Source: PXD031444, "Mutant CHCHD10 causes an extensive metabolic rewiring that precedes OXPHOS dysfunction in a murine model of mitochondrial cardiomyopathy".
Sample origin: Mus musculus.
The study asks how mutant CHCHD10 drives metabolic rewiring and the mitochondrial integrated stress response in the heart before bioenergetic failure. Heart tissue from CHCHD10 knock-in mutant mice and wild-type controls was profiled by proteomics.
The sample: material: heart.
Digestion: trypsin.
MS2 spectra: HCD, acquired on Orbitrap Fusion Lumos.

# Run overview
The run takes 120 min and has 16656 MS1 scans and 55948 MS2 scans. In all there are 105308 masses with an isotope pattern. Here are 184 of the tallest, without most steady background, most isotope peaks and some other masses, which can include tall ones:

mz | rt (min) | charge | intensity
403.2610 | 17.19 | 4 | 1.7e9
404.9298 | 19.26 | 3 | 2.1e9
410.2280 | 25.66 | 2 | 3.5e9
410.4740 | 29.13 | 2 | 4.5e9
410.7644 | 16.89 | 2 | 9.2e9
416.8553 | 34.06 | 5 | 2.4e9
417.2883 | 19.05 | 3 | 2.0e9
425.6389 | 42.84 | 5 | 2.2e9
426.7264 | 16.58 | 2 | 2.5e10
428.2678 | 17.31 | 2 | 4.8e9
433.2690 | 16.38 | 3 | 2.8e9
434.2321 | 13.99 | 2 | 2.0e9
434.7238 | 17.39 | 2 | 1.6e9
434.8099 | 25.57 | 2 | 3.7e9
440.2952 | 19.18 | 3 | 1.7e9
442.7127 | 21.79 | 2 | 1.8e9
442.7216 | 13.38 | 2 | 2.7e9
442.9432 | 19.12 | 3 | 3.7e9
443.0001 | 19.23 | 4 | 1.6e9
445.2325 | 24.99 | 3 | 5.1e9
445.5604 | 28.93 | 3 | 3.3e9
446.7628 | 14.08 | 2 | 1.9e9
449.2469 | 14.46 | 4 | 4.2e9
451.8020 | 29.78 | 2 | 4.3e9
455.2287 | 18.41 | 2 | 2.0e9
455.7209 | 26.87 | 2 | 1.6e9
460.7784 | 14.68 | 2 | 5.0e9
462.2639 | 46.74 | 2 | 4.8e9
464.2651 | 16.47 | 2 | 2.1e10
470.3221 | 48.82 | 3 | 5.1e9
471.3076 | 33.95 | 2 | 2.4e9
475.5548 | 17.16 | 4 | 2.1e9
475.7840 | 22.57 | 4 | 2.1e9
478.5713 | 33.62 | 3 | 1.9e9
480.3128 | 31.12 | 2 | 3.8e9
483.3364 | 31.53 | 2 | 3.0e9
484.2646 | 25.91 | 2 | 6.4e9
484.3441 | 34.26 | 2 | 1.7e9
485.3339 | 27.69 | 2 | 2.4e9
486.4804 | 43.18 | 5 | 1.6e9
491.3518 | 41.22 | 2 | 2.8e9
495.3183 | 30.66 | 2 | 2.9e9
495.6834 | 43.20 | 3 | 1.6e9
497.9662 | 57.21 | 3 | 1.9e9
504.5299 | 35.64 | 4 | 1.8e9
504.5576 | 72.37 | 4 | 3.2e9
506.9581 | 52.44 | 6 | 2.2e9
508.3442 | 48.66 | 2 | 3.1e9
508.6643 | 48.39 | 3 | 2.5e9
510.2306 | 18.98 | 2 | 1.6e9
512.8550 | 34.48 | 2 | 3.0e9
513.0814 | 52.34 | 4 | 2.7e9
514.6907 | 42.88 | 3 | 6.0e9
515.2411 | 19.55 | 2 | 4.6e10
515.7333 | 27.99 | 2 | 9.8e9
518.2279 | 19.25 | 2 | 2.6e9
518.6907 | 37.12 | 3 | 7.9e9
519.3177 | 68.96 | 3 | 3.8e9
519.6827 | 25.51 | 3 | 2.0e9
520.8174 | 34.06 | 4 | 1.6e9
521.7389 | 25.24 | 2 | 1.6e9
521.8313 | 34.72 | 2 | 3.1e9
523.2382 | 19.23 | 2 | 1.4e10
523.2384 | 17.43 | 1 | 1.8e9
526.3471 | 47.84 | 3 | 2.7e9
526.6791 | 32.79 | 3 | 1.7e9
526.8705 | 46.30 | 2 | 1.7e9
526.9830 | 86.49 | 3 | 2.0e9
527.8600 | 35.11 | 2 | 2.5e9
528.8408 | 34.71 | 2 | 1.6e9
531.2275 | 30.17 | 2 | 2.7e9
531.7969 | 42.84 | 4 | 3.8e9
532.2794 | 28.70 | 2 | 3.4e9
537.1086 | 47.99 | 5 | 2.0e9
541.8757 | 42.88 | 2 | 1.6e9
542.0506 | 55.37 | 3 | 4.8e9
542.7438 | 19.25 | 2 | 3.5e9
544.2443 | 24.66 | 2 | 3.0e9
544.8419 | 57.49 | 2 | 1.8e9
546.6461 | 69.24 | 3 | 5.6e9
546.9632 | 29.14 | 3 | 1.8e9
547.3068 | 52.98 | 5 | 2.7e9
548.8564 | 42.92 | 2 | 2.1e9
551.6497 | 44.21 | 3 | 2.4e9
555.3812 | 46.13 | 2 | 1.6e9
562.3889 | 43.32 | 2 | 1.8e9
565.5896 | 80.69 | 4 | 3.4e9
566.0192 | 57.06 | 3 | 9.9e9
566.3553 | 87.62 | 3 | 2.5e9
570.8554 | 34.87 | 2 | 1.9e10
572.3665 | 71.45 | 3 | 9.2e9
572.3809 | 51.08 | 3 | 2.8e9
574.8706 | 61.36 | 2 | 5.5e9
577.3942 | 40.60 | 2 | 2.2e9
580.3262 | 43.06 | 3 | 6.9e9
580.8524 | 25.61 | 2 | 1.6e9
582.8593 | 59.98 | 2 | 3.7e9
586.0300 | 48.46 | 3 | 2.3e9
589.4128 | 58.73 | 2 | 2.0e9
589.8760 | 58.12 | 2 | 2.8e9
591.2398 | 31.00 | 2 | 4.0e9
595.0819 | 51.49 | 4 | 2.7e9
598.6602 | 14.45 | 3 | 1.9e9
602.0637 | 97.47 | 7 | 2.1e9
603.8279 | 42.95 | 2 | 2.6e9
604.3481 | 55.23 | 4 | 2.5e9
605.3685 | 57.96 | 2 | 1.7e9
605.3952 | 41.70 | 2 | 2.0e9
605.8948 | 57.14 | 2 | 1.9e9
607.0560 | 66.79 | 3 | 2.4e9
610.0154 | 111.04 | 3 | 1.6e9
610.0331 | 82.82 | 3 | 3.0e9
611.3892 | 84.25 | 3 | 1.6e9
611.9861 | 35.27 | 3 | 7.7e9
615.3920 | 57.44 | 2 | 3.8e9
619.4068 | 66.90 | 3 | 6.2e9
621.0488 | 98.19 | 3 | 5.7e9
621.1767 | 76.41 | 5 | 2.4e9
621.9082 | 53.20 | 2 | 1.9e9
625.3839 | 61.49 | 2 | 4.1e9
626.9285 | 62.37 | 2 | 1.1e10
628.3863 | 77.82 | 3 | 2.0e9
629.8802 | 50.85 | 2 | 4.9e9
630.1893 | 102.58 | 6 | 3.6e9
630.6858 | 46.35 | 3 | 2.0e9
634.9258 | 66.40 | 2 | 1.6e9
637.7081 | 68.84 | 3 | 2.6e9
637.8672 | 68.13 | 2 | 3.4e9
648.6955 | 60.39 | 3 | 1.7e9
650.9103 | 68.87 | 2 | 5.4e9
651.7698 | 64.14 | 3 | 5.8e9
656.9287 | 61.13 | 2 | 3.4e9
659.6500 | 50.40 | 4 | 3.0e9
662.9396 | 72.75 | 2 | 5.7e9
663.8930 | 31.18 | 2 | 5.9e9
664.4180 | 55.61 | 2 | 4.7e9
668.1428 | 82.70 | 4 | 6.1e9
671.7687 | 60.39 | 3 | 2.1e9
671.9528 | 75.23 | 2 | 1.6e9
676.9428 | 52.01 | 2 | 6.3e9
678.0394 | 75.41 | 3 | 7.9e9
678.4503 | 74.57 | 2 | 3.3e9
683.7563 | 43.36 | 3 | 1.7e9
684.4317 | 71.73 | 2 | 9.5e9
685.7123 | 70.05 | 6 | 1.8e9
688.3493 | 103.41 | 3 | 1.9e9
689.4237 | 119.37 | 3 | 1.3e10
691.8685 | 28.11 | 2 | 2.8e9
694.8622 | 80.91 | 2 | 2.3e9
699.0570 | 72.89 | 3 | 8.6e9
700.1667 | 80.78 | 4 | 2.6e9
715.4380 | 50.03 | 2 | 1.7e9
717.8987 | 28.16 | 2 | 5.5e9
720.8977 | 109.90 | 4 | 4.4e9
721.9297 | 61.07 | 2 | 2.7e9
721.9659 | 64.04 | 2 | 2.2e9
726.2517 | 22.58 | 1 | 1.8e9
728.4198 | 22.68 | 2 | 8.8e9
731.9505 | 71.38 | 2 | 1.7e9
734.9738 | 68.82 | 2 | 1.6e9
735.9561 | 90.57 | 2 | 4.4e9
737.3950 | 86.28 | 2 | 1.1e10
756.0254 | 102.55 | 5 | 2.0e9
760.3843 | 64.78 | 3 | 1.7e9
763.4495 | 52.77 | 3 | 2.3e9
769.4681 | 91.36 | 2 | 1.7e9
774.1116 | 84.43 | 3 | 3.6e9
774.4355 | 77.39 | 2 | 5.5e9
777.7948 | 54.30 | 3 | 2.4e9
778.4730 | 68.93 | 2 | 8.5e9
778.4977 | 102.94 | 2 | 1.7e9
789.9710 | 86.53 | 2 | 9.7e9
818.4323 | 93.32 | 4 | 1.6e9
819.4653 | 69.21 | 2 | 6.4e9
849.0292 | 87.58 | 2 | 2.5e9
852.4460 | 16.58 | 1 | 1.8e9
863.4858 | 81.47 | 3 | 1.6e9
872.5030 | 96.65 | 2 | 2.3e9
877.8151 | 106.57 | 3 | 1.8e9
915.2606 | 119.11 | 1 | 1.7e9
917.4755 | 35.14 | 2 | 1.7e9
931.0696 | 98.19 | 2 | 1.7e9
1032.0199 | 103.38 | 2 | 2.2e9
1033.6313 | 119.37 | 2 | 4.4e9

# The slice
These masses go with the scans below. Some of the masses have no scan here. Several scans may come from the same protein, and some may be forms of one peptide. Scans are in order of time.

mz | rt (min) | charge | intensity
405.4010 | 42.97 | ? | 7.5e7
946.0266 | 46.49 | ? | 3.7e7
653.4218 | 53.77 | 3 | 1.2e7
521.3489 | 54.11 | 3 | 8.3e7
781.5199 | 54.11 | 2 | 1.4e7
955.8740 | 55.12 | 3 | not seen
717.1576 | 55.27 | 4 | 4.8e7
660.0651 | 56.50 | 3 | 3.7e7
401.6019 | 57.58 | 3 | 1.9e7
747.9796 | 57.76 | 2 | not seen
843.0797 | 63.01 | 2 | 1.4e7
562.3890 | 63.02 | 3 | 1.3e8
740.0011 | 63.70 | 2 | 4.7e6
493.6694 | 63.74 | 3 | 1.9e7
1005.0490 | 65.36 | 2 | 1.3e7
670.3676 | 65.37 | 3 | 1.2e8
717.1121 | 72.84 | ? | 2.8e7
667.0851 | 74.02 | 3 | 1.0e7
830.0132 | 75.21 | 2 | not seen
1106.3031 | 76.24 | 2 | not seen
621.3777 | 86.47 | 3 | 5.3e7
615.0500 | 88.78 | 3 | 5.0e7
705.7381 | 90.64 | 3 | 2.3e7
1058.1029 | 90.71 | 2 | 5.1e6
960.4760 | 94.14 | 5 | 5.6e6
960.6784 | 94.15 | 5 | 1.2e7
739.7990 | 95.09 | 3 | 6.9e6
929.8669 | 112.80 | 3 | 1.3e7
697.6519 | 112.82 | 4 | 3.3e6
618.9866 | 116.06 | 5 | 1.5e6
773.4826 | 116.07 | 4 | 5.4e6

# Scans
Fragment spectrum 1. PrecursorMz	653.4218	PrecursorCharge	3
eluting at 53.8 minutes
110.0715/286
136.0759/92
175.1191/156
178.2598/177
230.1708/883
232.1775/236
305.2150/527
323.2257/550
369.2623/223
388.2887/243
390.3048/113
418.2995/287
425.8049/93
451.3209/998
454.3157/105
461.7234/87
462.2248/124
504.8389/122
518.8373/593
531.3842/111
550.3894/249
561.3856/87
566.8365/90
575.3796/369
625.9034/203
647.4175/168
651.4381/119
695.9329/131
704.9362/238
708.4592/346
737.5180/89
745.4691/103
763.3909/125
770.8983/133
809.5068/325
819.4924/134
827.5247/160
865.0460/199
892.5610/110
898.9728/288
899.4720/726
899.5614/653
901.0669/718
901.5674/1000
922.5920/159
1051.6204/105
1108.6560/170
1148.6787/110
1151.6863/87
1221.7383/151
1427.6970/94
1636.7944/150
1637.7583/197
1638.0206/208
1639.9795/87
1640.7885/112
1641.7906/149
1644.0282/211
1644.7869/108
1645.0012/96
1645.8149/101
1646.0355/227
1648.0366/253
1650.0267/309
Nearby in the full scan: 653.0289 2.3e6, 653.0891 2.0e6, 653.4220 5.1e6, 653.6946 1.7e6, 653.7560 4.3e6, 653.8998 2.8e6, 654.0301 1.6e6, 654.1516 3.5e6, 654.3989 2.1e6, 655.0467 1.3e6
Fragment annotation:
305.2150  intact tag
369.2623  b1++
425.8049  b2++
451.3209  y1
454.3157  b3++
518.8373  b4++
550.3894  y2
575.3796  b5++
625.9034  b6++
647.4175  p-H2O+++
651.4381  y3
695.9329  b8-H2O++
704.9362  b8++
708.4592  y4
737.5180  b1
745.4691  b9-H2O++
809.5068  y5
922.5920  y6
1108.6560  y8
1221.7383  y9
Peptide call: (+304.21)-K(+304.21)LGELTGTVK(+304.21)
Chance of being right: 0.99

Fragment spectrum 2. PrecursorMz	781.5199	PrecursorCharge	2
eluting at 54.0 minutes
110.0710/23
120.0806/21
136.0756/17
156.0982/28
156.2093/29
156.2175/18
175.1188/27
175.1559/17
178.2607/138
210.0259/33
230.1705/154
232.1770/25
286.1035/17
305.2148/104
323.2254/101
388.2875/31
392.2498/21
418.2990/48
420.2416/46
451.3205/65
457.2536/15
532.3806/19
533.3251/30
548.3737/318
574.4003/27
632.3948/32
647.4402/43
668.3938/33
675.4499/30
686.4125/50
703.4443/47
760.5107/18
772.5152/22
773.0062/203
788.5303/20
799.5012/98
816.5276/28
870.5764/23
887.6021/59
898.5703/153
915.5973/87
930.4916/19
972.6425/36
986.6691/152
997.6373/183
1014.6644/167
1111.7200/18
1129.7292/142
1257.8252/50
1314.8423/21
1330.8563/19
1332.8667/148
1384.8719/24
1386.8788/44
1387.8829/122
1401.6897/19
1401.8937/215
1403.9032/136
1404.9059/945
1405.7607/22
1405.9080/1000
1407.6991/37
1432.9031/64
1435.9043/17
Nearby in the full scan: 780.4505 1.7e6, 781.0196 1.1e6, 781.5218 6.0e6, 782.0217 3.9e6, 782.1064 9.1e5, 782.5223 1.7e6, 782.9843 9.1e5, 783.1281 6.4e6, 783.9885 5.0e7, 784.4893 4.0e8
Fragment annotation:
305.2148  intact tag
418.2990  b1
451.3205  y1
548.3737  y2
574.4003  b2
647.4402  y3
675.4499  a3
686.4125  b3-NH3
703.4443  b3
772.5152  p-H2O++
773.0062  p-NH3++
788.5303  a4
799.5012  b4-NH3
816.5276  b4
887.6021  a5
898.5703  b5-NH3
915.5973  b5
986.6691  a6
997.6373  b6-NH3
1014.6644  b6
1111.7200  b7
Peptide call: (+304.21)-LRELVVPK(+304.21)
Chance of being right: 0.99

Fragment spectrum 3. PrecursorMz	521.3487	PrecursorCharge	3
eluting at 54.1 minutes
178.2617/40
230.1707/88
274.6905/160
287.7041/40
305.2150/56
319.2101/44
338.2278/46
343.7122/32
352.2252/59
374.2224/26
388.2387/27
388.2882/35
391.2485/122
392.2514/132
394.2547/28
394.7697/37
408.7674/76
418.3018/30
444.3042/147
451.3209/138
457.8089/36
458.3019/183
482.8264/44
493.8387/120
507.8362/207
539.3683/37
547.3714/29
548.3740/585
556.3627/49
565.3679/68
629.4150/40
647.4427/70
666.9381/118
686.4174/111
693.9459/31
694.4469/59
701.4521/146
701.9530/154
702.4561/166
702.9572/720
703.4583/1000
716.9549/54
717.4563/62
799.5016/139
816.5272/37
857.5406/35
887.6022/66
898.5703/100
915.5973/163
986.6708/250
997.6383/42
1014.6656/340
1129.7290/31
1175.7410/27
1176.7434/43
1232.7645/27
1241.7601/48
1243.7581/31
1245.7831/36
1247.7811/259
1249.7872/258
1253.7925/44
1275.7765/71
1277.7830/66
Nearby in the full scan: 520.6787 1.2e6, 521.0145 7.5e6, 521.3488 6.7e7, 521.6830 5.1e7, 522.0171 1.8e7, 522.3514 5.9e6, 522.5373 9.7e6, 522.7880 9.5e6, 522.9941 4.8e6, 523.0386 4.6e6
Same neutral mass as scan 2, in a different charge state and at about the same time. Recurring here: scan 2's b1, b4, b5, b6, y1, y2 and y3.
Fragment annotation:
274.6905  y2++
287.7041  b2++
305.2150  intact tag
343.7122  b3-NH3++
352.2252  b3++
408.7674  b4++
418.3018  b1
451.3209  y1
458.3019  b5++
507.8362  b6++
548.3740  y2
556.3627  b7++
647.4427  y3
686.4174  b3-NH3
799.5016  b4-NH3
816.5272  b4
887.6022  a5
898.5703  b5-NH3
915.5973  b5
986.6708  a6
997.6383  b6-NH3
1014.6656  b6
Peptide call: (+304.21)-LRELVVPK(+304.21)
Chance of being right: 0.99

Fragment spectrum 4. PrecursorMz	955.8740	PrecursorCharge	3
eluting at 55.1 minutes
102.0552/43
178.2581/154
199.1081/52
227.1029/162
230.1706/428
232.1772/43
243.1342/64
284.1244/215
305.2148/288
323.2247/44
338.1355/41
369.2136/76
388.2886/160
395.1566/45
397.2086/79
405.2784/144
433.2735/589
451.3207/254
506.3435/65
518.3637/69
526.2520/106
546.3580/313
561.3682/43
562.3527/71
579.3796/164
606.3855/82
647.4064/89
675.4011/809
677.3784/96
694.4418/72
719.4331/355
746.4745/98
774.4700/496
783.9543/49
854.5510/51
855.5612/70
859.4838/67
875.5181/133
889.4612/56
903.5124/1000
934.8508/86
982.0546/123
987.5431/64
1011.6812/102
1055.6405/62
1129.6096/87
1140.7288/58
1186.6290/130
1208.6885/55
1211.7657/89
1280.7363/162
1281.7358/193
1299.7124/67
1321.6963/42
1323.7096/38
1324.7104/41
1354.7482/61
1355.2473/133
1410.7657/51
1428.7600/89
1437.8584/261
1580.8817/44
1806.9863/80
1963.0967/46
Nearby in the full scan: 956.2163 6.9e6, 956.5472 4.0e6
Fragment annotation:
102.0552  imm. E
199.1081  internal EP-CO
227.1029  internal EP
243.1342  internal LE
284.1244  internal PEG
305.2148  intact tag
397.2086  internal PEGL
405.2784  a1
433.2735  b1
451.3207  y1
506.3435  y3++
518.3637  a2
526.2520  internal PEGLE
546.3580  b2
561.3682  y2-H2O
562.3527  y2-NH3
579.3796  y2
606.3855  y5++
647.4064  a3
675.4011  b3
719.4331  y7++
746.4745  a4
774.4700  b4
783.9543  y8++
859.4838  internal PEAEK(+304.21)
875.5181  a5
903.5124  b5
982.0546  y12++
987.5431  internal PEAEK(+304.21)Q
1011.6812  y3
1129.6096  b7
1140.7288  y4
1186.6290  b8
1211.7657  y5
1299.7124  b9
1428.7600  b10
1437.8584  y7
1963.0967  y12
Peptide call: (+304.21)-QLEVEPEGLEPEAEK(+304.21)QK(+304.21)
Chance of being right: 0.99

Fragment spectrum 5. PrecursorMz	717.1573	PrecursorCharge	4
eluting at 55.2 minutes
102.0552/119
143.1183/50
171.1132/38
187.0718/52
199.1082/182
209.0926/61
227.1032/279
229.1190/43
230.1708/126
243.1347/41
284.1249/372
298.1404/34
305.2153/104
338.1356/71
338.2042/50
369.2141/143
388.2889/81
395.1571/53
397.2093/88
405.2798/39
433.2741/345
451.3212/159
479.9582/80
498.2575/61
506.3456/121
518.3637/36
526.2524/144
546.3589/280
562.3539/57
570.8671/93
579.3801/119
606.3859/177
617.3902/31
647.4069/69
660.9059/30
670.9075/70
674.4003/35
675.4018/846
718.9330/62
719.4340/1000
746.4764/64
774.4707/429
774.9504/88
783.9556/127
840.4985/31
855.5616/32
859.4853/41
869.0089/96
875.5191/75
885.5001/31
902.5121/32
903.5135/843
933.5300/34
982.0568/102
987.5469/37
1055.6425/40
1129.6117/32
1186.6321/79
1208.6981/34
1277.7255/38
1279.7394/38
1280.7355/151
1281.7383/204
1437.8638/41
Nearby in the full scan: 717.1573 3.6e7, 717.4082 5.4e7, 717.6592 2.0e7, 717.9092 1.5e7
The same neutral mass as scan 4, in a different charge state and at about the same time. The peaks in common include scan 4's y1, y2, y3++, y5++, y7, y7++, y8++ and y12++.
Fragment annotation:
102.0552  imm. E
143.1183  internal GL-CO
171.1132  internal GL
187.0718  internal EG
199.1082  internal EP-CO
209.0926  internal EP-H2O
227.1032  internal EP
229.1190  internal EV
243.1347  internal LE
284.1249  internal PEG
298.1404  internal PEA
305.2153  intact tag
397.2093  internal PEGL
405.2798  a1
433.2741  b1
451.3212  y1
479.9582  y7+++
506.3456  y3++
518.3637  a2
526.2524  internal PEGLE
546.3589  b2
562.3539  y2-NH3
570.8671  y4++
579.3801  y2
606.3859  y5++
647.4069  a3
670.9075  y6++
675.4018  b3
719.4340  y7++
746.4764  a4
774.4707  b4
774.9504  y8-H2O++
783.9556  y8++
840.4985  y9++
859.4853  internal PEAEK(+304.21)
869.0089  y10++
875.5191  a5
885.5001  b5-H2O
903.5135  b5
933.5300  y11++
982.0568  y12++
987.5469  internal PEAEK(+304.21)Q
1129.6117  b7
1186.6321  b8
1437.8638  y7
Peptide call: (+304.21)-QLEVEPEGLEPEAEK(+304.21)QK(+304.21)
Chance of being right: 0.99

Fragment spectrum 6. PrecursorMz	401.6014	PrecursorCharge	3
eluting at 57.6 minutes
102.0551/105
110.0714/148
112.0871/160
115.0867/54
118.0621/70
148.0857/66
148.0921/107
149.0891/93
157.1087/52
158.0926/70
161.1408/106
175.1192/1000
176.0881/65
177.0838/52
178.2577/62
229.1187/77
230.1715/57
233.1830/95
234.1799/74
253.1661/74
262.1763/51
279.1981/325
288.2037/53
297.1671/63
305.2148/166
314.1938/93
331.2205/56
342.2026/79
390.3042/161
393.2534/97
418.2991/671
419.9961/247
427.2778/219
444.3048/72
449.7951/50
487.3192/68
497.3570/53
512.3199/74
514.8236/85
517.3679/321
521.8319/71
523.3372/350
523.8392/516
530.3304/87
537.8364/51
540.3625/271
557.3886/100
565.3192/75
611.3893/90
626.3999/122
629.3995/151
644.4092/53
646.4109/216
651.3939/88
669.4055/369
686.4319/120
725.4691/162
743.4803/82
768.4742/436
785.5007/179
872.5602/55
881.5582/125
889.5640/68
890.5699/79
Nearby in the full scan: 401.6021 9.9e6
Fragment annotation:
102.0551  imm. E
112.0871  imm. R-NH3
157.1087  y1-H2O
158.0926  y1-NH3
175.1192  y1
229.1187  internal VE
279.1981  y4++
305.2148  intact tag
314.1938  y2-NH3
331.2205  y2
342.2026  internal VEL
390.3042  a1
393.2534  y6++
418.2991  b1
427.2778  y3-NH3
444.3048  y3
512.3199  internal ELLR
517.3679  b2
540.3625  y4-NH3
557.3886  y4
646.4109  b3
669.4055  y5-NH3
686.4319  y5
768.4742  y6-NH3
785.5007  y6
Peptide call: (+304.21)-LVELLRR
Chance of being right: 0.99

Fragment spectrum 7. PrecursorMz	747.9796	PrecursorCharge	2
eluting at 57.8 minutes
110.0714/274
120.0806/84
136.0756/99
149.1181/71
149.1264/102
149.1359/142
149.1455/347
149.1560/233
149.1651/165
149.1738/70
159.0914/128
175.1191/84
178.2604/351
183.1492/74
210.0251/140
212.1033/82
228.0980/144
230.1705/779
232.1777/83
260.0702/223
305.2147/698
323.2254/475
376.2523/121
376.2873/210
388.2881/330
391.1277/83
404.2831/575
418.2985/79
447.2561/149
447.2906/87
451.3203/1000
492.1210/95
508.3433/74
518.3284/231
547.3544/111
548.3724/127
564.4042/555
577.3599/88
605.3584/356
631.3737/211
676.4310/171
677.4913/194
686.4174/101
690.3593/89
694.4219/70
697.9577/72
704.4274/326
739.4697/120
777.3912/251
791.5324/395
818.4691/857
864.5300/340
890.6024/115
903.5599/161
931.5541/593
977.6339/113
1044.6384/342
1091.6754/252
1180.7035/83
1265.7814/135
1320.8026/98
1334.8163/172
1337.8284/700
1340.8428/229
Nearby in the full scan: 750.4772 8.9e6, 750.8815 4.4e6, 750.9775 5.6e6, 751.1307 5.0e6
Fragment annotation:
305.2147  intact tag
376.2873  a1
404.2831  b1
451.3203  y1
518.3284  b2
564.4042  y2
577.3599  a3
605.3584  b3
676.4310  a4
677.4913  y3
686.4174  b4-H2O
704.4274  b4
739.4697  p-NH3++
791.5324  y4
818.4691  b5
890.6024  y5
903.5599  a6
931.5541  b6
977.6339  y6
1044.6384  b7
1091.6754  y7
Peptide call: (+304.21)-VNSVNILK(+304.21)
Chance of being right: 0.99

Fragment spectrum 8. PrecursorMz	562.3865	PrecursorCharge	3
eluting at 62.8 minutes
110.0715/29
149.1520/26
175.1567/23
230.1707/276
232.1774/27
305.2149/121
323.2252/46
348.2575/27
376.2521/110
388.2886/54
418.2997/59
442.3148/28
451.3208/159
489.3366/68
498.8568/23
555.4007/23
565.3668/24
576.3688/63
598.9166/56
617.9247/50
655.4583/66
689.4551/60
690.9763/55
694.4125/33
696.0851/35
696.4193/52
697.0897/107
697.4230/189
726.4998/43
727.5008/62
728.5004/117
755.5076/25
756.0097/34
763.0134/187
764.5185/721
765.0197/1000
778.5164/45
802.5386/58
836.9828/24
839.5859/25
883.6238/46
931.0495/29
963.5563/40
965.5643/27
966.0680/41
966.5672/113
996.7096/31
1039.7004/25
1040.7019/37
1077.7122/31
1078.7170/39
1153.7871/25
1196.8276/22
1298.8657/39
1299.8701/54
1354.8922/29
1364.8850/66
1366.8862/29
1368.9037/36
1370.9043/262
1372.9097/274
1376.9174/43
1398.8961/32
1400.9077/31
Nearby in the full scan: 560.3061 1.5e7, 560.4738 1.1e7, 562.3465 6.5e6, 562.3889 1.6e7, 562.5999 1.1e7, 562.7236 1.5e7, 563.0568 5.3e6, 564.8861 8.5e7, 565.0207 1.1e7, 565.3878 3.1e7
Fragment annotation:
305.2149  intact tag
348.2575  a1
376.2521  b1
442.3148  y2++
451.3208  y1
489.3366  b2
498.8568  y3++
555.4007  y4++
576.3688  b3
598.9166  y5++
617.9247  b6++
655.4583  y6++
689.4551  b4
802.5386  b5
883.6238  y2
996.7096  y3
1196.8276  y5
Peptide call: (+304.21)-ALSLLK(+304.21)K(+304.21)
Chance of being right: 0.90

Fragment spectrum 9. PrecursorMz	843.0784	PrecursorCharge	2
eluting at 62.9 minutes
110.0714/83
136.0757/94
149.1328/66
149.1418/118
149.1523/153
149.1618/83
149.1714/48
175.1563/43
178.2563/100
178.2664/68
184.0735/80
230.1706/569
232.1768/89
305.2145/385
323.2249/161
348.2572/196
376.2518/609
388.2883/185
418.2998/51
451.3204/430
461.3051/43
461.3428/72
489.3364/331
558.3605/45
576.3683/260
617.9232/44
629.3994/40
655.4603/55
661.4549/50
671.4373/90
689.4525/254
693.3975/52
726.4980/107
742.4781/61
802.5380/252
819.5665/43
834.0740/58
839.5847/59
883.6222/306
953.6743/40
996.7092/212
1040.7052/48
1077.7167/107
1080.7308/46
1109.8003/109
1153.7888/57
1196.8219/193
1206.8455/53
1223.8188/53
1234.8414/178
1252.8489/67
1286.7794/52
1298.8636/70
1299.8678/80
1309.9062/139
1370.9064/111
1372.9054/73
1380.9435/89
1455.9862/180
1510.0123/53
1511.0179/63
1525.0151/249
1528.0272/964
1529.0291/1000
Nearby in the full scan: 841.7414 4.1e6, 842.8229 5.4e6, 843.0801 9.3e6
The same neutral mass as scan 8, at another charge and at about the same time. The peaks in common include that scan's b4, b5, b6++, y1, y2, y3, y5 and y6++.
Fragment annotation:
305.2145  intact tag
348.2572  a1
376.2518  b1
451.3204  y1
461.3428  a2
489.3364  b2
558.3605  b3-H2O
576.3683  b3
617.9232  b6++
655.4603  y6++
661.4549  a4
671.4373  b4-H2O
689.4525  b4
802.5380  b5
834.0740  p-H2O++
883.6222  y2
996.7092  y3
1109.8003  y4
1196.8219  y5
1206.8455  a6
1234.8414  b6
1309.9062  y6
Peptide call: (+304.21)-ALSLLK(+304.21)K(+304.21)
Chance of being right: 0.99

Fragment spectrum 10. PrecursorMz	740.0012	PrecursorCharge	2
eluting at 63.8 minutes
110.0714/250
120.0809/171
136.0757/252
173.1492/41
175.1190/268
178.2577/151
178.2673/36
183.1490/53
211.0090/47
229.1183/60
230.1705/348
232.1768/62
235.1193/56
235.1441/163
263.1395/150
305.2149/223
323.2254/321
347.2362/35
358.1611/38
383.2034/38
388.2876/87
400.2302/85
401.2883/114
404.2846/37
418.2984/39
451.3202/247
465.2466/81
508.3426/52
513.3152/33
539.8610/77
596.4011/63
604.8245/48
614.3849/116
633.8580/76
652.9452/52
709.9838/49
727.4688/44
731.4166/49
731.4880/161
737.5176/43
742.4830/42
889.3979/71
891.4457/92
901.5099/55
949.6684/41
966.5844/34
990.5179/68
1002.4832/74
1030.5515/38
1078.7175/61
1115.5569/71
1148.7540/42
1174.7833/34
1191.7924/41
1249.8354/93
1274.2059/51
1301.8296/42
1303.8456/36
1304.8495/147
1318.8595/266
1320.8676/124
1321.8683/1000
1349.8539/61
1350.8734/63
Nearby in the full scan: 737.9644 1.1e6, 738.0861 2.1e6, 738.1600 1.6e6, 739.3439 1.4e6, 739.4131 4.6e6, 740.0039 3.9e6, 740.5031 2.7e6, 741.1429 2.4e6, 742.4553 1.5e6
Fragment annotation:
175.1190  y1
305.2149  intact tag
401.2883  y3
539.8610  b4++
596.4011  b5++
652.9452  b6++
731.4880  p-NH3++
737.5176  b1
742.4830  y6
949.6684  b3
1078.7175  b4
1174.7833  b5-NH3
1191.7924  b5
Peptide call: (+304.21)-K(+304.21)LVELLR
Chance of being right: 0.85

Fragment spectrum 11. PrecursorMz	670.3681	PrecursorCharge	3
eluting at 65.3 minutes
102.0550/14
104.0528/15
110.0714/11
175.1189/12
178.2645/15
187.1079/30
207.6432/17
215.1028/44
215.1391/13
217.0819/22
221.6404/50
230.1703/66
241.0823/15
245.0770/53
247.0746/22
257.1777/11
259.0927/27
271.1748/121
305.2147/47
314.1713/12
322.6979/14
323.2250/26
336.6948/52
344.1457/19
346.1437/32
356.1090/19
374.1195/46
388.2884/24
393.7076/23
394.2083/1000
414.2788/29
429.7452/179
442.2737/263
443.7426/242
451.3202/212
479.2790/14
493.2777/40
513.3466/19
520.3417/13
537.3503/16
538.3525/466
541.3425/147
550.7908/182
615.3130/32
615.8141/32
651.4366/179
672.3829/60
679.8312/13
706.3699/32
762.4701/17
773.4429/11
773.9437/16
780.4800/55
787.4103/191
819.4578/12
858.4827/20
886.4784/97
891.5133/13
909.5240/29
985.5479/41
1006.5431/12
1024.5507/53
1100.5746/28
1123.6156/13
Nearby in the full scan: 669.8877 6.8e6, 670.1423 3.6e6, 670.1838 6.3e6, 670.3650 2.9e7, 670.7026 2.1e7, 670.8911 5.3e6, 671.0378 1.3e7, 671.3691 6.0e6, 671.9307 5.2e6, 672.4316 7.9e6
Fragment annotation:
102.0550  imm. E
104.0528  imm. M
110.0714  imm. H
187.1079  internal DV-CO
215.1028  internal DV
217.0819  internal DE-CO
221.6404  b1++
241.0823  internal EE-H2O
245.0770  internal DE
247.0746  internal MD
259.0927  internal EE
271.1748  b2++
305.2147  intact tag
314.1713  internal DVV
336.6948  b3++
344.1457  internal VDE
346.1437  internal VMD
356.1090  internal DEE-H2O
374.1195  internal DEE
394.2083  b4++
414.2788  a1
442.2737  b1
443.7426  b5++
451.3202  y1
493.2777  b6++
513.3466  a2
520.3417  y2-H2O
538.3525  y2
541.3425  b2
550.7908  b7++
615.3130  b8++
615.8141  b8++ isotope
651.4366  y3
672.3829  b3
679.8312  b9++
762.4701  y4-H2O
780.4800  y4
787.4103  b4
858.4827  a5
886.4784  b5
891.5133  y5-H2O
909.5240  y5
985.5479  b6
1006.5431  y6-H2O
1024.5507  y6
1100.5746  b7
1123.6156  y7
Peptide call: (+304.21)-HVMDVVDEELSK(+304.21)
Chance of being right: 0.99

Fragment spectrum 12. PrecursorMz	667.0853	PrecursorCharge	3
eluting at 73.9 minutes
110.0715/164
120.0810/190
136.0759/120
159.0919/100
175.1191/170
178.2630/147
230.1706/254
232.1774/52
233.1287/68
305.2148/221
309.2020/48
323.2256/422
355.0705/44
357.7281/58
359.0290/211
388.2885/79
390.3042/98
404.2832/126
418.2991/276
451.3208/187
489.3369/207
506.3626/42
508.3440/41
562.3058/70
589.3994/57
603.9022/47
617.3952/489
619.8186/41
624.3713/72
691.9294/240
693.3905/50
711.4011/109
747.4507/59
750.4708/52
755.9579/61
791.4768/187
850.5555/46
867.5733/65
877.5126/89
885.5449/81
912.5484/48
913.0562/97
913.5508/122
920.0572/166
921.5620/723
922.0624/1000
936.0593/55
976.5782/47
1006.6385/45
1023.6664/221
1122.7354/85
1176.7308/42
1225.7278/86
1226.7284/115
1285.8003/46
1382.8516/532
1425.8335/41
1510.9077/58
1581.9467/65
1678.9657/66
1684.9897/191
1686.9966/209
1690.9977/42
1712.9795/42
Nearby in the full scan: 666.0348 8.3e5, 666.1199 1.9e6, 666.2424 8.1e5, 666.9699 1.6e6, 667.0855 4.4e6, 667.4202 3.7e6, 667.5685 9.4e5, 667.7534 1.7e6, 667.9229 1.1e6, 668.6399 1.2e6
Fragment annotation:
120.0810  imm. F
136.0759  imm. Y
175.1191  y1
305.2148  intact tag
390.3042  a1
418.2991  b1
489.3369  b2
589.3994  a3
617.3952  b3
691.9294  y9++
747.4507  y10-NH3++
755.9579  y10++
791.4768  y11++
850.5555  y4-NH3
867.5733  y4
877.5126  b5
976.5782  b6
1006.6385  y6-NH3
1023.6664  y6
1122.7354  y7
1285.8003  y8
1382.8516  y9
1510.9077  y10
1581.9467  y11
Peptide call: (+304.21)-LAQPYVGVFLK(+304.21)R
Chance of being right: 0.99

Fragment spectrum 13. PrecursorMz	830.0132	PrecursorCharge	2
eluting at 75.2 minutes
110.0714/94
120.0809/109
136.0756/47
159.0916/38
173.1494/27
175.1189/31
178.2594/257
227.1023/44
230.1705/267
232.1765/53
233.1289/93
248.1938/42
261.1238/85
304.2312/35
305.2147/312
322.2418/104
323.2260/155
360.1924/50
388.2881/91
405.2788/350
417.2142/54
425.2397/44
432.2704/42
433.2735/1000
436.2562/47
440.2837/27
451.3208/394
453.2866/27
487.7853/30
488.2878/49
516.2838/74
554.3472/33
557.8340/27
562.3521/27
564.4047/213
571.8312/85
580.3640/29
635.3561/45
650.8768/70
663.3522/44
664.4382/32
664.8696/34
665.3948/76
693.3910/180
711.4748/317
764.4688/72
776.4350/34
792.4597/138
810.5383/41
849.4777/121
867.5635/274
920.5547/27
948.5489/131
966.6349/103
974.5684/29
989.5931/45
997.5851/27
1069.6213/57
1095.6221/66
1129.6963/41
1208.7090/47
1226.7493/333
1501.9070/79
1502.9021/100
Fragment annotation:
120.0809  imm. F
136.0756  imm. Y
233.1289  internal PY-CO
261.1238  internal PY
305.2147  intact tag
360.1924  internal PYV
405.2788  a1
417.2142  internal PYVG
433.2735  b1
451.3208  y1
516.2838  internal PYVGV
564.4047  y2
663.3522  internal PYVGVF
665.3948  a3
693.3910  b3
711.4748  y3
764.4688  a4
792.4597  b4
810.5383  y4
849.4777  b5
867.5635  y5
920.5547  a6
948.5489  b6
966.6349  y6
1095.6221  b7
1129.6963  y7
1208.7090  b8
1226.7493  y8
Peptide call: (+304.21)-QPYVGVFLK(+304.21)
Chance of being right: 0.99

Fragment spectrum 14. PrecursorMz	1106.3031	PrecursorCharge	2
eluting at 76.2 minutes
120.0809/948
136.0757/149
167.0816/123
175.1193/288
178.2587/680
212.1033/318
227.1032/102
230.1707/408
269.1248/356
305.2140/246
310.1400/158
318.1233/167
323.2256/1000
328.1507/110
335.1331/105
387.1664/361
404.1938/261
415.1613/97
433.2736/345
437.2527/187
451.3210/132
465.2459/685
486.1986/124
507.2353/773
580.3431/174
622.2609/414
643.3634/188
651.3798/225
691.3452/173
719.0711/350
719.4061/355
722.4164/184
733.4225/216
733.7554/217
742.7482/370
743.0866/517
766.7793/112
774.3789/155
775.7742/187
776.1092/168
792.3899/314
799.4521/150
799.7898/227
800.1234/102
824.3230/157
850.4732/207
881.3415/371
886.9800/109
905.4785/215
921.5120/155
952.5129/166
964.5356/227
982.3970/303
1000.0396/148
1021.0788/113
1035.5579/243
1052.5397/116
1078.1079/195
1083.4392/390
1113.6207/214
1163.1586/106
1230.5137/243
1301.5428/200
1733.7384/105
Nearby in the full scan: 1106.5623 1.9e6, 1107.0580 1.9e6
Fragment annotation: no assignments
Peptide call: unassigned

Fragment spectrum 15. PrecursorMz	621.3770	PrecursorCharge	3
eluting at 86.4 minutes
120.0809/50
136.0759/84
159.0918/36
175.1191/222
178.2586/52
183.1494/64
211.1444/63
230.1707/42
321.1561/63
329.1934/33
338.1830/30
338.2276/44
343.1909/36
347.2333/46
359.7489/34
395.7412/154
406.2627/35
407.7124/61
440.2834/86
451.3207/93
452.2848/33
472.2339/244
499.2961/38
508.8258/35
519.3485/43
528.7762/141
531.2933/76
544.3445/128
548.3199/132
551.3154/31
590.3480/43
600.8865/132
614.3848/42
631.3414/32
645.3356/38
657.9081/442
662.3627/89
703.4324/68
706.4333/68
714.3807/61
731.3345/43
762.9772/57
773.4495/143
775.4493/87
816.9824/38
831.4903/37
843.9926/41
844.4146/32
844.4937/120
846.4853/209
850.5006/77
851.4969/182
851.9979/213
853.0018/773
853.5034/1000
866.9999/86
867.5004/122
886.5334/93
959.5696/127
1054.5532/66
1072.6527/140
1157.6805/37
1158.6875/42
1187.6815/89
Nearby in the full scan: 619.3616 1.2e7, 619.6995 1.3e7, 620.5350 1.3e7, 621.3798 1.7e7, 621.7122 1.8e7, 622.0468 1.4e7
Fragment annotation:
136.0759  imm. Y
175.1191  y1
183.1494  internal PL-CO
211.1444  internal PL
321.1561  y2-NH3
338.1830  y2
338.2276  b3++
395.7412  b4++
406.2627  b1
452.2848  b5++
508.8258  b6++
519.3485  b2
531.2933  y4-NH3
544.3445  b7++
548.3199  y4
600.8865  b8++
645.3356  y5-NH3
657.9081  b9++
662.3627  y5
706.4333  b10++
762.9772  b11++
773.4495  b4-NH3
775.4493  y6
846.4853  y7
886.5334  b5-NH3
959.5696  y8
1072.6527  y9
1187.6815  y10
Peptide call: (+304.21)-TIRDIIALNPLYR
Chance of being right: 0.99

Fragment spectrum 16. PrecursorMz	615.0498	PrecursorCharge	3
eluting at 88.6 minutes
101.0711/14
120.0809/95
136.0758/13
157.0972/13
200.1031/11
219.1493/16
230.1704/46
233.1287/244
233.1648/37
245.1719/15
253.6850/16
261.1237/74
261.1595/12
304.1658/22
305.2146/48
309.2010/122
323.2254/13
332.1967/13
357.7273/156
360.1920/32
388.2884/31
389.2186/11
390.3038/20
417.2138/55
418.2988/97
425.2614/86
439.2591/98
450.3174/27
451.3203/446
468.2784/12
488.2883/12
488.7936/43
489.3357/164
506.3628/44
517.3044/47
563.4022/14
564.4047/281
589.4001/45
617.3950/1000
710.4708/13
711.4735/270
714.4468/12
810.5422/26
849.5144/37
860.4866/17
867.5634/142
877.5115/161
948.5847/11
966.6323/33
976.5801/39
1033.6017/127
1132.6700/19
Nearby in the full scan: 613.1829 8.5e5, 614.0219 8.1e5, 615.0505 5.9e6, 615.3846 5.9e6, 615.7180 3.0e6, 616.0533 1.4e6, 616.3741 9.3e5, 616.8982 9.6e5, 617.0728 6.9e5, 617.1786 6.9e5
Against scan 12, the neutral mass is about 156.11 Da lighter. The peaks in common include that scan's b1, b2, b3, b5 and b6. Moved by the same mass: scan 12's y4 to 711.4735 (y3 here), y6 to 867.5634 (y5 here), y7 to 966.6323 (y6 here).
Fragment annotation:
101.0711  imm. Q
120.0809  imm. F
136.0758  imm. Y
157.0972  internal VG
200.1031  internal AQ
233.1287  internal PY-CO
233.1648  internal FL-CO
261.1237  internal PY
261.1595  internal FL
304.1658  internal GVF
305.2146  intact tag
360.1920  internal PYV
390.3038  a1
417.2138  internal PYVG
418.2988  b1
451.3203  y1
489.3357  b2
564.4047  y2
589.4001  a3
617.3950  b3
711.4735  y3
714.4468  b4
810.5422  y4
849.5144  a5
860.4866  b5-NH3
867.5634  y5
877.5115  b5
948.5847  a6
966.6323  y6
976.5801  b6
1033.6017  b7
1132.6700  b8
Peptide call: (+304.21)-LAQPYVGVFLK(+304.21)
Chance of being right: 0.99

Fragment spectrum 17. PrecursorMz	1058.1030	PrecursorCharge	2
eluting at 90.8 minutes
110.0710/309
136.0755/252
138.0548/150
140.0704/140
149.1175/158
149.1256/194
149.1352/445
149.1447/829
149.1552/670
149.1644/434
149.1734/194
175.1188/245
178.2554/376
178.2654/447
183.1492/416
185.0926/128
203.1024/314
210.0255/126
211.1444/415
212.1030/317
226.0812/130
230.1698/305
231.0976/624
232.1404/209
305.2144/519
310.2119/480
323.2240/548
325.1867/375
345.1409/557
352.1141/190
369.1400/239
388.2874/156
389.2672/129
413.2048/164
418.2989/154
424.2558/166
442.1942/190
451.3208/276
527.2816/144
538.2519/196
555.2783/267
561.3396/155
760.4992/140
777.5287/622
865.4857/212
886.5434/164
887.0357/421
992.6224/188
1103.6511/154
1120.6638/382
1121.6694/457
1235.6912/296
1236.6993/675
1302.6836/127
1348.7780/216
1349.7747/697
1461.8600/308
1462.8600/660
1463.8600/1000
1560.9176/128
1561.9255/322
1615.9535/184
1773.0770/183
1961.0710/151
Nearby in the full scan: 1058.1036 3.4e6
Fragment annotation:
175.1188  y1
203.1024  a2
231.0976  b2
232.1404  y2
305.2144  intact tag
310.2119  internal PLV
325.1867  internal NPL
345.1409  b3
424.2558  internal NPLV
442.1942  b4
527.2816  a5
538.2519  b5-NH3
555.2783  b5
760.4992  y4-NH3
777.5287  y4
1120.6638  y7
1121.6694  y7 isotope
1235.6912  y8
1348.7780  y9
1461.8600  y10
1560.9176  y11
Peptide call: TENPLVLIDEVDK(+304.21)IGR
Chance of being right: 0.99

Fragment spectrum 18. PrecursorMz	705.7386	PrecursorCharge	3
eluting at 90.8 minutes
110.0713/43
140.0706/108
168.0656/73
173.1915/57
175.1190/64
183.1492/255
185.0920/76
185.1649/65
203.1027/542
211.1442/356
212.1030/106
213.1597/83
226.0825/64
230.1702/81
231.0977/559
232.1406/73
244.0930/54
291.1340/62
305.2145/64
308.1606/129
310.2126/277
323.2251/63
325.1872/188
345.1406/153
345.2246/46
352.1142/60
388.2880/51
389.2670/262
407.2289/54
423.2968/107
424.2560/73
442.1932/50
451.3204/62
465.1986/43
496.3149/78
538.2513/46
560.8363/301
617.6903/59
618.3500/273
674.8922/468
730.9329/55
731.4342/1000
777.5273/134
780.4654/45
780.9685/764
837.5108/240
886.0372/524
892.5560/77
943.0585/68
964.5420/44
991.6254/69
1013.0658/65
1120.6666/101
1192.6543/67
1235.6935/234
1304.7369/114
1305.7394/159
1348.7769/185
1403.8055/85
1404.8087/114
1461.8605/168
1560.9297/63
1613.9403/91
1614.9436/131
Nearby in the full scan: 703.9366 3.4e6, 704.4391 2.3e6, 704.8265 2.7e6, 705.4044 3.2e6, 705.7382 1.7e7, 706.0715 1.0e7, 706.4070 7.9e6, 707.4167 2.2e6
Same neutral mass as scan 17, at another charge and at about the same time. The peaks in common include that scan's y1, y2, y4, y7, y8, y9, y10 and y11.
Fragment annotation:
175.1190  y1
183.1492  internal PL-CO
185.1649  internal LV-CO
203.1027  a2
211.1442  internal PL
212.1030  internal NP
213.1597  internal LV
226.0825  internal EN-H2O
231.0977  b2
232.1406  y2
244.0930  internal EN
305.2145  intact tag
310.2126  internal PLV
325.1872  internal NPL
345.1406  b3
345.2246  y3
389.2670  y4++
423.2968  internal PLVL
424.2560  internal NPLV
442.1932  b4
496.3149  y6++
538.2513  b5-NH3
560.8363  y7++
618.3500  y8++
674.8922  y9++
731.4342  y10++
777.5273  y4
780.9685  y11++
837.5108  y12++
886.0372  y13++
892.5560  y5
943.0585  y14++
991.6254  y6
1120.6666  y7
1235.6935  y8
1348.7769  y9
1461.8605  y10
1560.9297  y11
Peptide call: TENPLVLIDEVDK(+304.21)IGR
Chance of being right: 0.99

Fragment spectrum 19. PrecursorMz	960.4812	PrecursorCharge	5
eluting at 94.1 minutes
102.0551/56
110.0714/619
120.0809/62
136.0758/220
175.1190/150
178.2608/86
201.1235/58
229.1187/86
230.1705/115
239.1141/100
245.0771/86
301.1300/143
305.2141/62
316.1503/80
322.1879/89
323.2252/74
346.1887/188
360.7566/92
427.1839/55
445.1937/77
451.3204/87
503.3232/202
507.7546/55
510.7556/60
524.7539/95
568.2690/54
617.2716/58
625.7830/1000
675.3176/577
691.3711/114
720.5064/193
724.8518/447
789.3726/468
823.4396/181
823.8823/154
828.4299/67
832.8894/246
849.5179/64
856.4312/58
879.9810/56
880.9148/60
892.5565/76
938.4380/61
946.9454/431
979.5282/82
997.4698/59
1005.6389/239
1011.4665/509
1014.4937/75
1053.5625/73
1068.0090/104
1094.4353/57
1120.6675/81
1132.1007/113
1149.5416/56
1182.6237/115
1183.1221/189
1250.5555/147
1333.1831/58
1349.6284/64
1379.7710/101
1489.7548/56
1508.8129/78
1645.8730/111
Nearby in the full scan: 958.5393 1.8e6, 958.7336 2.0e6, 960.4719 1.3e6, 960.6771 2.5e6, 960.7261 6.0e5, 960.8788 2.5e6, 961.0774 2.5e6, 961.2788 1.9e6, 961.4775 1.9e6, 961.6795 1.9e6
Fragment annotation:
102.0551  imm. E
110.0714  imm. H
120.0809  imm. F
136.0758  imm. Y
175.1190  y1
201.1235  internal SL
229.1187  internal VE
239.1141  internal HT
245.0771  internal DE
301.1300  internal YH
305.2141  intact tag
316.1503  internal VES
346.1887  b3++
360.7566  y3++
445.1937  internal ESLD
503.3232  y6++
524.7539  b6++
568.2690  b7++
617.2716  b8-NH3++
625.7830  b8++
675.3176  b9++
691.3711  b3
720.5064  y3
724.8518  b10++
789.3726  b11++
823.4396  y11++
823.8823  b12-H2O++
832.8894  b12++
879.9810  y12++
880.9148  b13-NH3++
892.5565  y5
938.4380  b14-NH3++
946.9454  b14++
979.5282  y14++
1005.6389  y6
1011.4665  b15++
1068.0090  b16++
1120.6675  y7
1132.1007  y17++
1149.5416  b17++
1182.6237  y18++
1183.1221  y18++ isotope
1250.5555  b8
1349.6284  b9
1379.7710  y9
1508.8129  y10
1645.8730  y11
Peptide call: (+304.21)-RDDNNESDVVESLDEIYHTGTFAQIHEMQDLGDK(+304.21)LR
Chance of being right: 0.99

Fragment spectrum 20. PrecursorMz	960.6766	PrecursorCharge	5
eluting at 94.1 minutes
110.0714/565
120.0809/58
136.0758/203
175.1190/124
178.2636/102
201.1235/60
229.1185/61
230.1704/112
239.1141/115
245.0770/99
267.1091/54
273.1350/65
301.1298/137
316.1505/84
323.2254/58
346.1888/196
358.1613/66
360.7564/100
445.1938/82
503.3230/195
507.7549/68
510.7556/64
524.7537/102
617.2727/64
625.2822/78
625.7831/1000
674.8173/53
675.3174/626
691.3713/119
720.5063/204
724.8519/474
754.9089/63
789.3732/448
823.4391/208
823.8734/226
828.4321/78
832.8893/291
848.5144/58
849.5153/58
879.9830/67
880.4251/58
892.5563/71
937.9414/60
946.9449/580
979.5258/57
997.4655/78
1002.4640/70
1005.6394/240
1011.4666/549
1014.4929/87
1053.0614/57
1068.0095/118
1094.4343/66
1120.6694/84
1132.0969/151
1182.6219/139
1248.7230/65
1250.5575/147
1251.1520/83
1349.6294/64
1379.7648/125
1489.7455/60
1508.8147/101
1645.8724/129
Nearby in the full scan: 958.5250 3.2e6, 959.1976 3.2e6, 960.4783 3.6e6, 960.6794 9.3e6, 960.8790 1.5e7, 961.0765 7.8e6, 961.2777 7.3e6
Fragment annotation:
110.0714  imm. H
120.0809  imm. F
136.0758  imm. Y
175.1190  y1
201.1235  internal SL
229.1185  internal VE
239.1141  internal HT
245.0770  internal DE
267.1091  internal HE
273.1350  internal YH-CO
301.1298  internal YH
316.1505  internal VES
346.1888  b3++
358.1613  internal LDE
360.7564  y3++
445.1938  internal ESLD
503.3230  y6++
524.7537  b6++
617.2727  b8-NH3++
625.7831  b8++
675.3174  b9++
691.3713  b3
720.5063  y3
724.8519  b10++
754.9089  y10++
789.3732  b11++
823.4391  y11++
832.8893  b12++
879.9830  y12++
880.4251  b13-H2O++
892.5563  y5
937.9414  b14-H2O++
946.9449  b14++
979.5258  y14++
1002.4640  b15-H2O++
1005.6394  y6
1011.4666  b15++
1053.0614  y15++
1068.0095  b16++
1120.6694  y7
1132.0969  y17++
1182.6219  y18++
1248.7230  y8
1250.5575  b8
1251.1520  y19++
1349.6294  b9
1379.7648  y9
1508.8147  y10
1645.8724  y11
Peptide call: (+304.21)-RDDNNESDVVESLDEIYHTGTFAQIHEMQDLGDK(+304.21)LR selected as M+1
Chance of being right: 0.99

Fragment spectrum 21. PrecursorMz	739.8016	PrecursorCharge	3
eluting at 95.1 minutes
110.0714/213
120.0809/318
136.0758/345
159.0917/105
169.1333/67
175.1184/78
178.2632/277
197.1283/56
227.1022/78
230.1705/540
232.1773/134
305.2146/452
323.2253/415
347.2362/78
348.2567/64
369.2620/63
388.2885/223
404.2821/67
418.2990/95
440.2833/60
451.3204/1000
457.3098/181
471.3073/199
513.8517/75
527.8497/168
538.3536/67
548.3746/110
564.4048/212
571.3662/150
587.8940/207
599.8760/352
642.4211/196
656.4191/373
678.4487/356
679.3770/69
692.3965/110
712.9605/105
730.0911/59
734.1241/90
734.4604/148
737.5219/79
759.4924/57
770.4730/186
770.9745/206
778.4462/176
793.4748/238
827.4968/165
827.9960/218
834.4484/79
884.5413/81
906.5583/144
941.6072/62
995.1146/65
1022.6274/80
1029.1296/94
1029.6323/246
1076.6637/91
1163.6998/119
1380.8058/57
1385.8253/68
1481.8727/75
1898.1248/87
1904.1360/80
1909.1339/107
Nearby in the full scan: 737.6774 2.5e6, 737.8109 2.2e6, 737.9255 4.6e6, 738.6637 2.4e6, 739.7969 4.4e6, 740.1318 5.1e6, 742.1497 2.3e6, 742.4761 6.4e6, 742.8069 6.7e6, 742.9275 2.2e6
Fragment annotation:
120.0809  imm. F
305.2146  intact tag
369.2620  b1++
451.3204  y1
471.3073  b3++
527.8497  b4++
564.4048  y2
571.3662  b5++
599.8760  b6++
656.4191  b7++
678.4487  y3
712.9605  b8++
734.1241  p-NH3+++
734.4604  p-NH3+++ isotope
737.5219  b1
770.4730  b9++
770.9745  b9++ isotope
793.4748  y4
827.4968  b10++
827.9960  b10++ isotope
906.5583  y5
941.6072  b3
1076.6637  y7
1163.6998  y8
Peptide call: (+304.21)-K(+304.21)GFLSGLLDNIK(+304.21)
Chance of being right: 0.99

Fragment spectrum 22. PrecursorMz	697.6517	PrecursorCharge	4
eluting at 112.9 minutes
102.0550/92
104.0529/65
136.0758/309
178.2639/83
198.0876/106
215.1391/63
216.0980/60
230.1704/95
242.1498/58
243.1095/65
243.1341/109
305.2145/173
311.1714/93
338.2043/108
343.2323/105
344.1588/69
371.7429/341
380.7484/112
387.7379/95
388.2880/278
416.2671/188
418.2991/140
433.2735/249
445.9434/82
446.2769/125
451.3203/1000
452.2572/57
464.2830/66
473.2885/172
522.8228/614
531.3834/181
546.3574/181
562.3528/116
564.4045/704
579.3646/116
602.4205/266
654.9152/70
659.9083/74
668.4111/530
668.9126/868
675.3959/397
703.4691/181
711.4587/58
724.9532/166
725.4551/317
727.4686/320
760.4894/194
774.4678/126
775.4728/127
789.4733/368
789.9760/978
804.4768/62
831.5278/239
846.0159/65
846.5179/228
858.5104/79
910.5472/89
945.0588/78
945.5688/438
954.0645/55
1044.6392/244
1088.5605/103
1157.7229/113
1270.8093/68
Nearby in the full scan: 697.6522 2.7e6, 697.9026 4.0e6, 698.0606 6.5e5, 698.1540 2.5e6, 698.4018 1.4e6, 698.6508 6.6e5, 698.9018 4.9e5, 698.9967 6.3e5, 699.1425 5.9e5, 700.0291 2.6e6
Fragment annotation:
104.0529  imm. M
136.0758  imm. Y
198.0876  internal TGG-H2O
216.0980  internal TGG
243.1095  internal GAN
305.2145  intact tag
344.1588  internal TGAN
418.2991  b1
451.3203  y1
531.3834  b2
564.4045  y2
602.4205  b3
703.4691  b4
727.4686  y3
760.4894  b5
831.5278  b6
858.5104  y4
945.5688  b7
1044.6392  b8
1088.5605  y6
1157.7229  b9
1270.8093  b10
Peptide call: (+304.21)-ILATGANVILTTGGIDDMYLK(+304.21)
Chance of being right: 0.99

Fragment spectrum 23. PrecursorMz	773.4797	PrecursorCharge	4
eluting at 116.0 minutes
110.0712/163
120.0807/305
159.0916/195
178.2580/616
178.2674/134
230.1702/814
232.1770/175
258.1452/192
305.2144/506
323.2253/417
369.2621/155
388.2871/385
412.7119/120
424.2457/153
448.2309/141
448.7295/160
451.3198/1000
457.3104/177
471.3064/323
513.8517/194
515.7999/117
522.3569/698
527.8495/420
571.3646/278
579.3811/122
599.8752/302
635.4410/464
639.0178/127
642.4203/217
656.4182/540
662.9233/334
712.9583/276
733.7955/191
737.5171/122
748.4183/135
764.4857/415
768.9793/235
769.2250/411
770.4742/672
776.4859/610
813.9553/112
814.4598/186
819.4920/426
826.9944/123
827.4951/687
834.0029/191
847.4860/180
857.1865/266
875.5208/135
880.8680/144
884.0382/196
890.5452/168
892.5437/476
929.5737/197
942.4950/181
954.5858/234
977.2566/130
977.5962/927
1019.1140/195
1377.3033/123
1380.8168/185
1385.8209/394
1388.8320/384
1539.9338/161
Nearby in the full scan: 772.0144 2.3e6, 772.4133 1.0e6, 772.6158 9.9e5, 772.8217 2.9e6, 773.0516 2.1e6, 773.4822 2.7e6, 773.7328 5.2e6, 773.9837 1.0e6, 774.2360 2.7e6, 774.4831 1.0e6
Relative to scan 21, this peptide measures about 873.51 Da heavier. The peaks in common include that scan's b4++, b5++, b6++, b7++, b8++, b9++, b10++ and y1.
Fragment annotation:
120.0807  imm. F
258.1452  internal LSG
305.2144  intact tag
369.2621  b1++
451.3198  y1
471.3064  b3++
522.3569  y2
527.8495  b4++
571.3646  b5++
599.8752  b6++
635.4410  y3
656.4182  b7++
662.9233  y6++
712.9583  b8++
733.7955  b12+++
737.5171  b1
764.4857  y4
768.9793  p-H2O++++
769.2250  p-NH3++++
770.4742  b9++
776.4859  y8++
819.4920  b14+++
827.4951  b10++
834.0029  y9++
857.1865  b15+++
875.5208  y5-NH3
880.8680  b16+++
884.0382  b11++
890.5452  y10++
892.5437  y5
1019.1140  y13++
1539.9338  b9
Peptide call: (+304.21)-K(+304.21)GFLSGLLDNIK(+304.21)QELAK(+304.21)
Chance of being right: 0.99

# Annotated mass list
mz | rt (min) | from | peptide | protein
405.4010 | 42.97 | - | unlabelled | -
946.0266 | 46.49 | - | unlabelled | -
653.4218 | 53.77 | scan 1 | (+304.21)-K(+304.21)LGELTGTVK(+304.21) | Timm44
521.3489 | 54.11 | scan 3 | (+304.21)-LRELVVPK(+304.21) | Lonp1
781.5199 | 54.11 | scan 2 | (+304.21)-LRELVVPK(+304.21) | Lonp1
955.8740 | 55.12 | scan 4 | (+304.21)-QLEVEPEGLEPEAEK(+304.21)QK(+304.21) | Lonp1
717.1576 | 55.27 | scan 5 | (+304.21)-QLEVEPEGLEPEAEK(+304.21)QK(+304.21) | Lonp1
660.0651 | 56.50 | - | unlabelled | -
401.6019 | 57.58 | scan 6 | (+304.21)-LVELLRR | Lonp1
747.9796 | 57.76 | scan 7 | (+304.21)-VNSVNILK(+304.21) | Tcp1
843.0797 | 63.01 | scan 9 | (+304.21)-ALSLLK(+304.21)K(+304.21) | Lonp1
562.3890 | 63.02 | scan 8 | (+304.21)-ALSLLK(+304.21)K(+304.21) | Lonp1
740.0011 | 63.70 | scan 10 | (+304.21)-K(+304.21)LVELLR | Lonp1 (or a close relative)
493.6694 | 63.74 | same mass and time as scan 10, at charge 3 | (+304.21)-K(+304.21)LVELLR | Lonp1 (or a close relative)
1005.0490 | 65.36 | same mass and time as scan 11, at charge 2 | (+304.21)-HVMDVVDEELSK(+304.21) | Lonp1
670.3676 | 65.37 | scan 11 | (+304.21)-HVMDVVDEELSK(+304.21) | Lonp1
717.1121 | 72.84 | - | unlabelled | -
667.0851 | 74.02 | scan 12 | (+304.21)-LAQPYVGVFLK(+304.21)R | Lonp1
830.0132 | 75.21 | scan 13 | (+304.21)-QPYVGVFLK(+304.21) | Lonp1
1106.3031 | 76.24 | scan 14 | unlabelled | -
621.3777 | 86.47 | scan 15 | (+304.21)-TIRDIIALNPLYR | Lonp1
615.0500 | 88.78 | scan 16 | (+304.21)-LAQPYVGVFLK(+304.21) | Lonp1
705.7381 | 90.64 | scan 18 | TENPLVLIDEVDK(+304.21)IGR | Lonp1
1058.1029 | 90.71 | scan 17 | TENPLVLIDEVDK(+304.21)IGR | Lonp1
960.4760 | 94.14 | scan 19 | (+304.21)-RDDNNESDVVESLDEIYHTGTFAQIHEMQDLGDK(+304.21)LR | Lonp1
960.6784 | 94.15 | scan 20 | (+304.21)-RDDNNESDVVESLDEIYHTGTFAQIHEMQDLGDK(+304.21)LR selected as M+1 | Lonp1
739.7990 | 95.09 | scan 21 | (+304.21)-K(+304.21)GFLSGLLDNIK(+304.21) | Timm44
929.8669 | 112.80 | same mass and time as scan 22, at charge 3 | (+304.21)-ILATGANVILTTGGIDDMYLK(+304.21) | Tcp1
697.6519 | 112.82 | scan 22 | (+304.21)-ILATGANVILTTGGIDDMYLK(+304.21) | Tcp1
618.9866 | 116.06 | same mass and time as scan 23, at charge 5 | (+304.21)-K(+304.21)GFLSGLLDNIK(+304.21)QELAK(+304.21) | Timm44
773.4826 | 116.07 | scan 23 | (+304.21)-K(+304.21)GFLSGLLDNIK(+304.21)QELAK(+304.21) | Timm44

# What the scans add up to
- Scans 1, 21 and 23: 3 peptides of Mitochondrial import inner membrane translocase subunit TIM44 (Timm44, O35857). These scans cover residues 57-73 and 121-130 of its 452 residues.
- Scans 2, 3, 4, 5, 6, 8, 9, 10, 11, 12, 13, 15, 16, 17, 18, 19 and 20: 12 peptides of Lon protease homolog, mitochondrial (Lonp1, Q8CGK3). These scans cover residues 136-143, 147-193, 207-223, 288-300, 351-357, 414-433 and 571-586 of its 949 residues. 1 of the peptides could also come from a close relative.
- Scans 7 and 22: 2 peptides of T-complex protein 1 subunit alpha (Tcp1, P11983). These scans cover residues 192-199 and 278-298 of its 556 residues.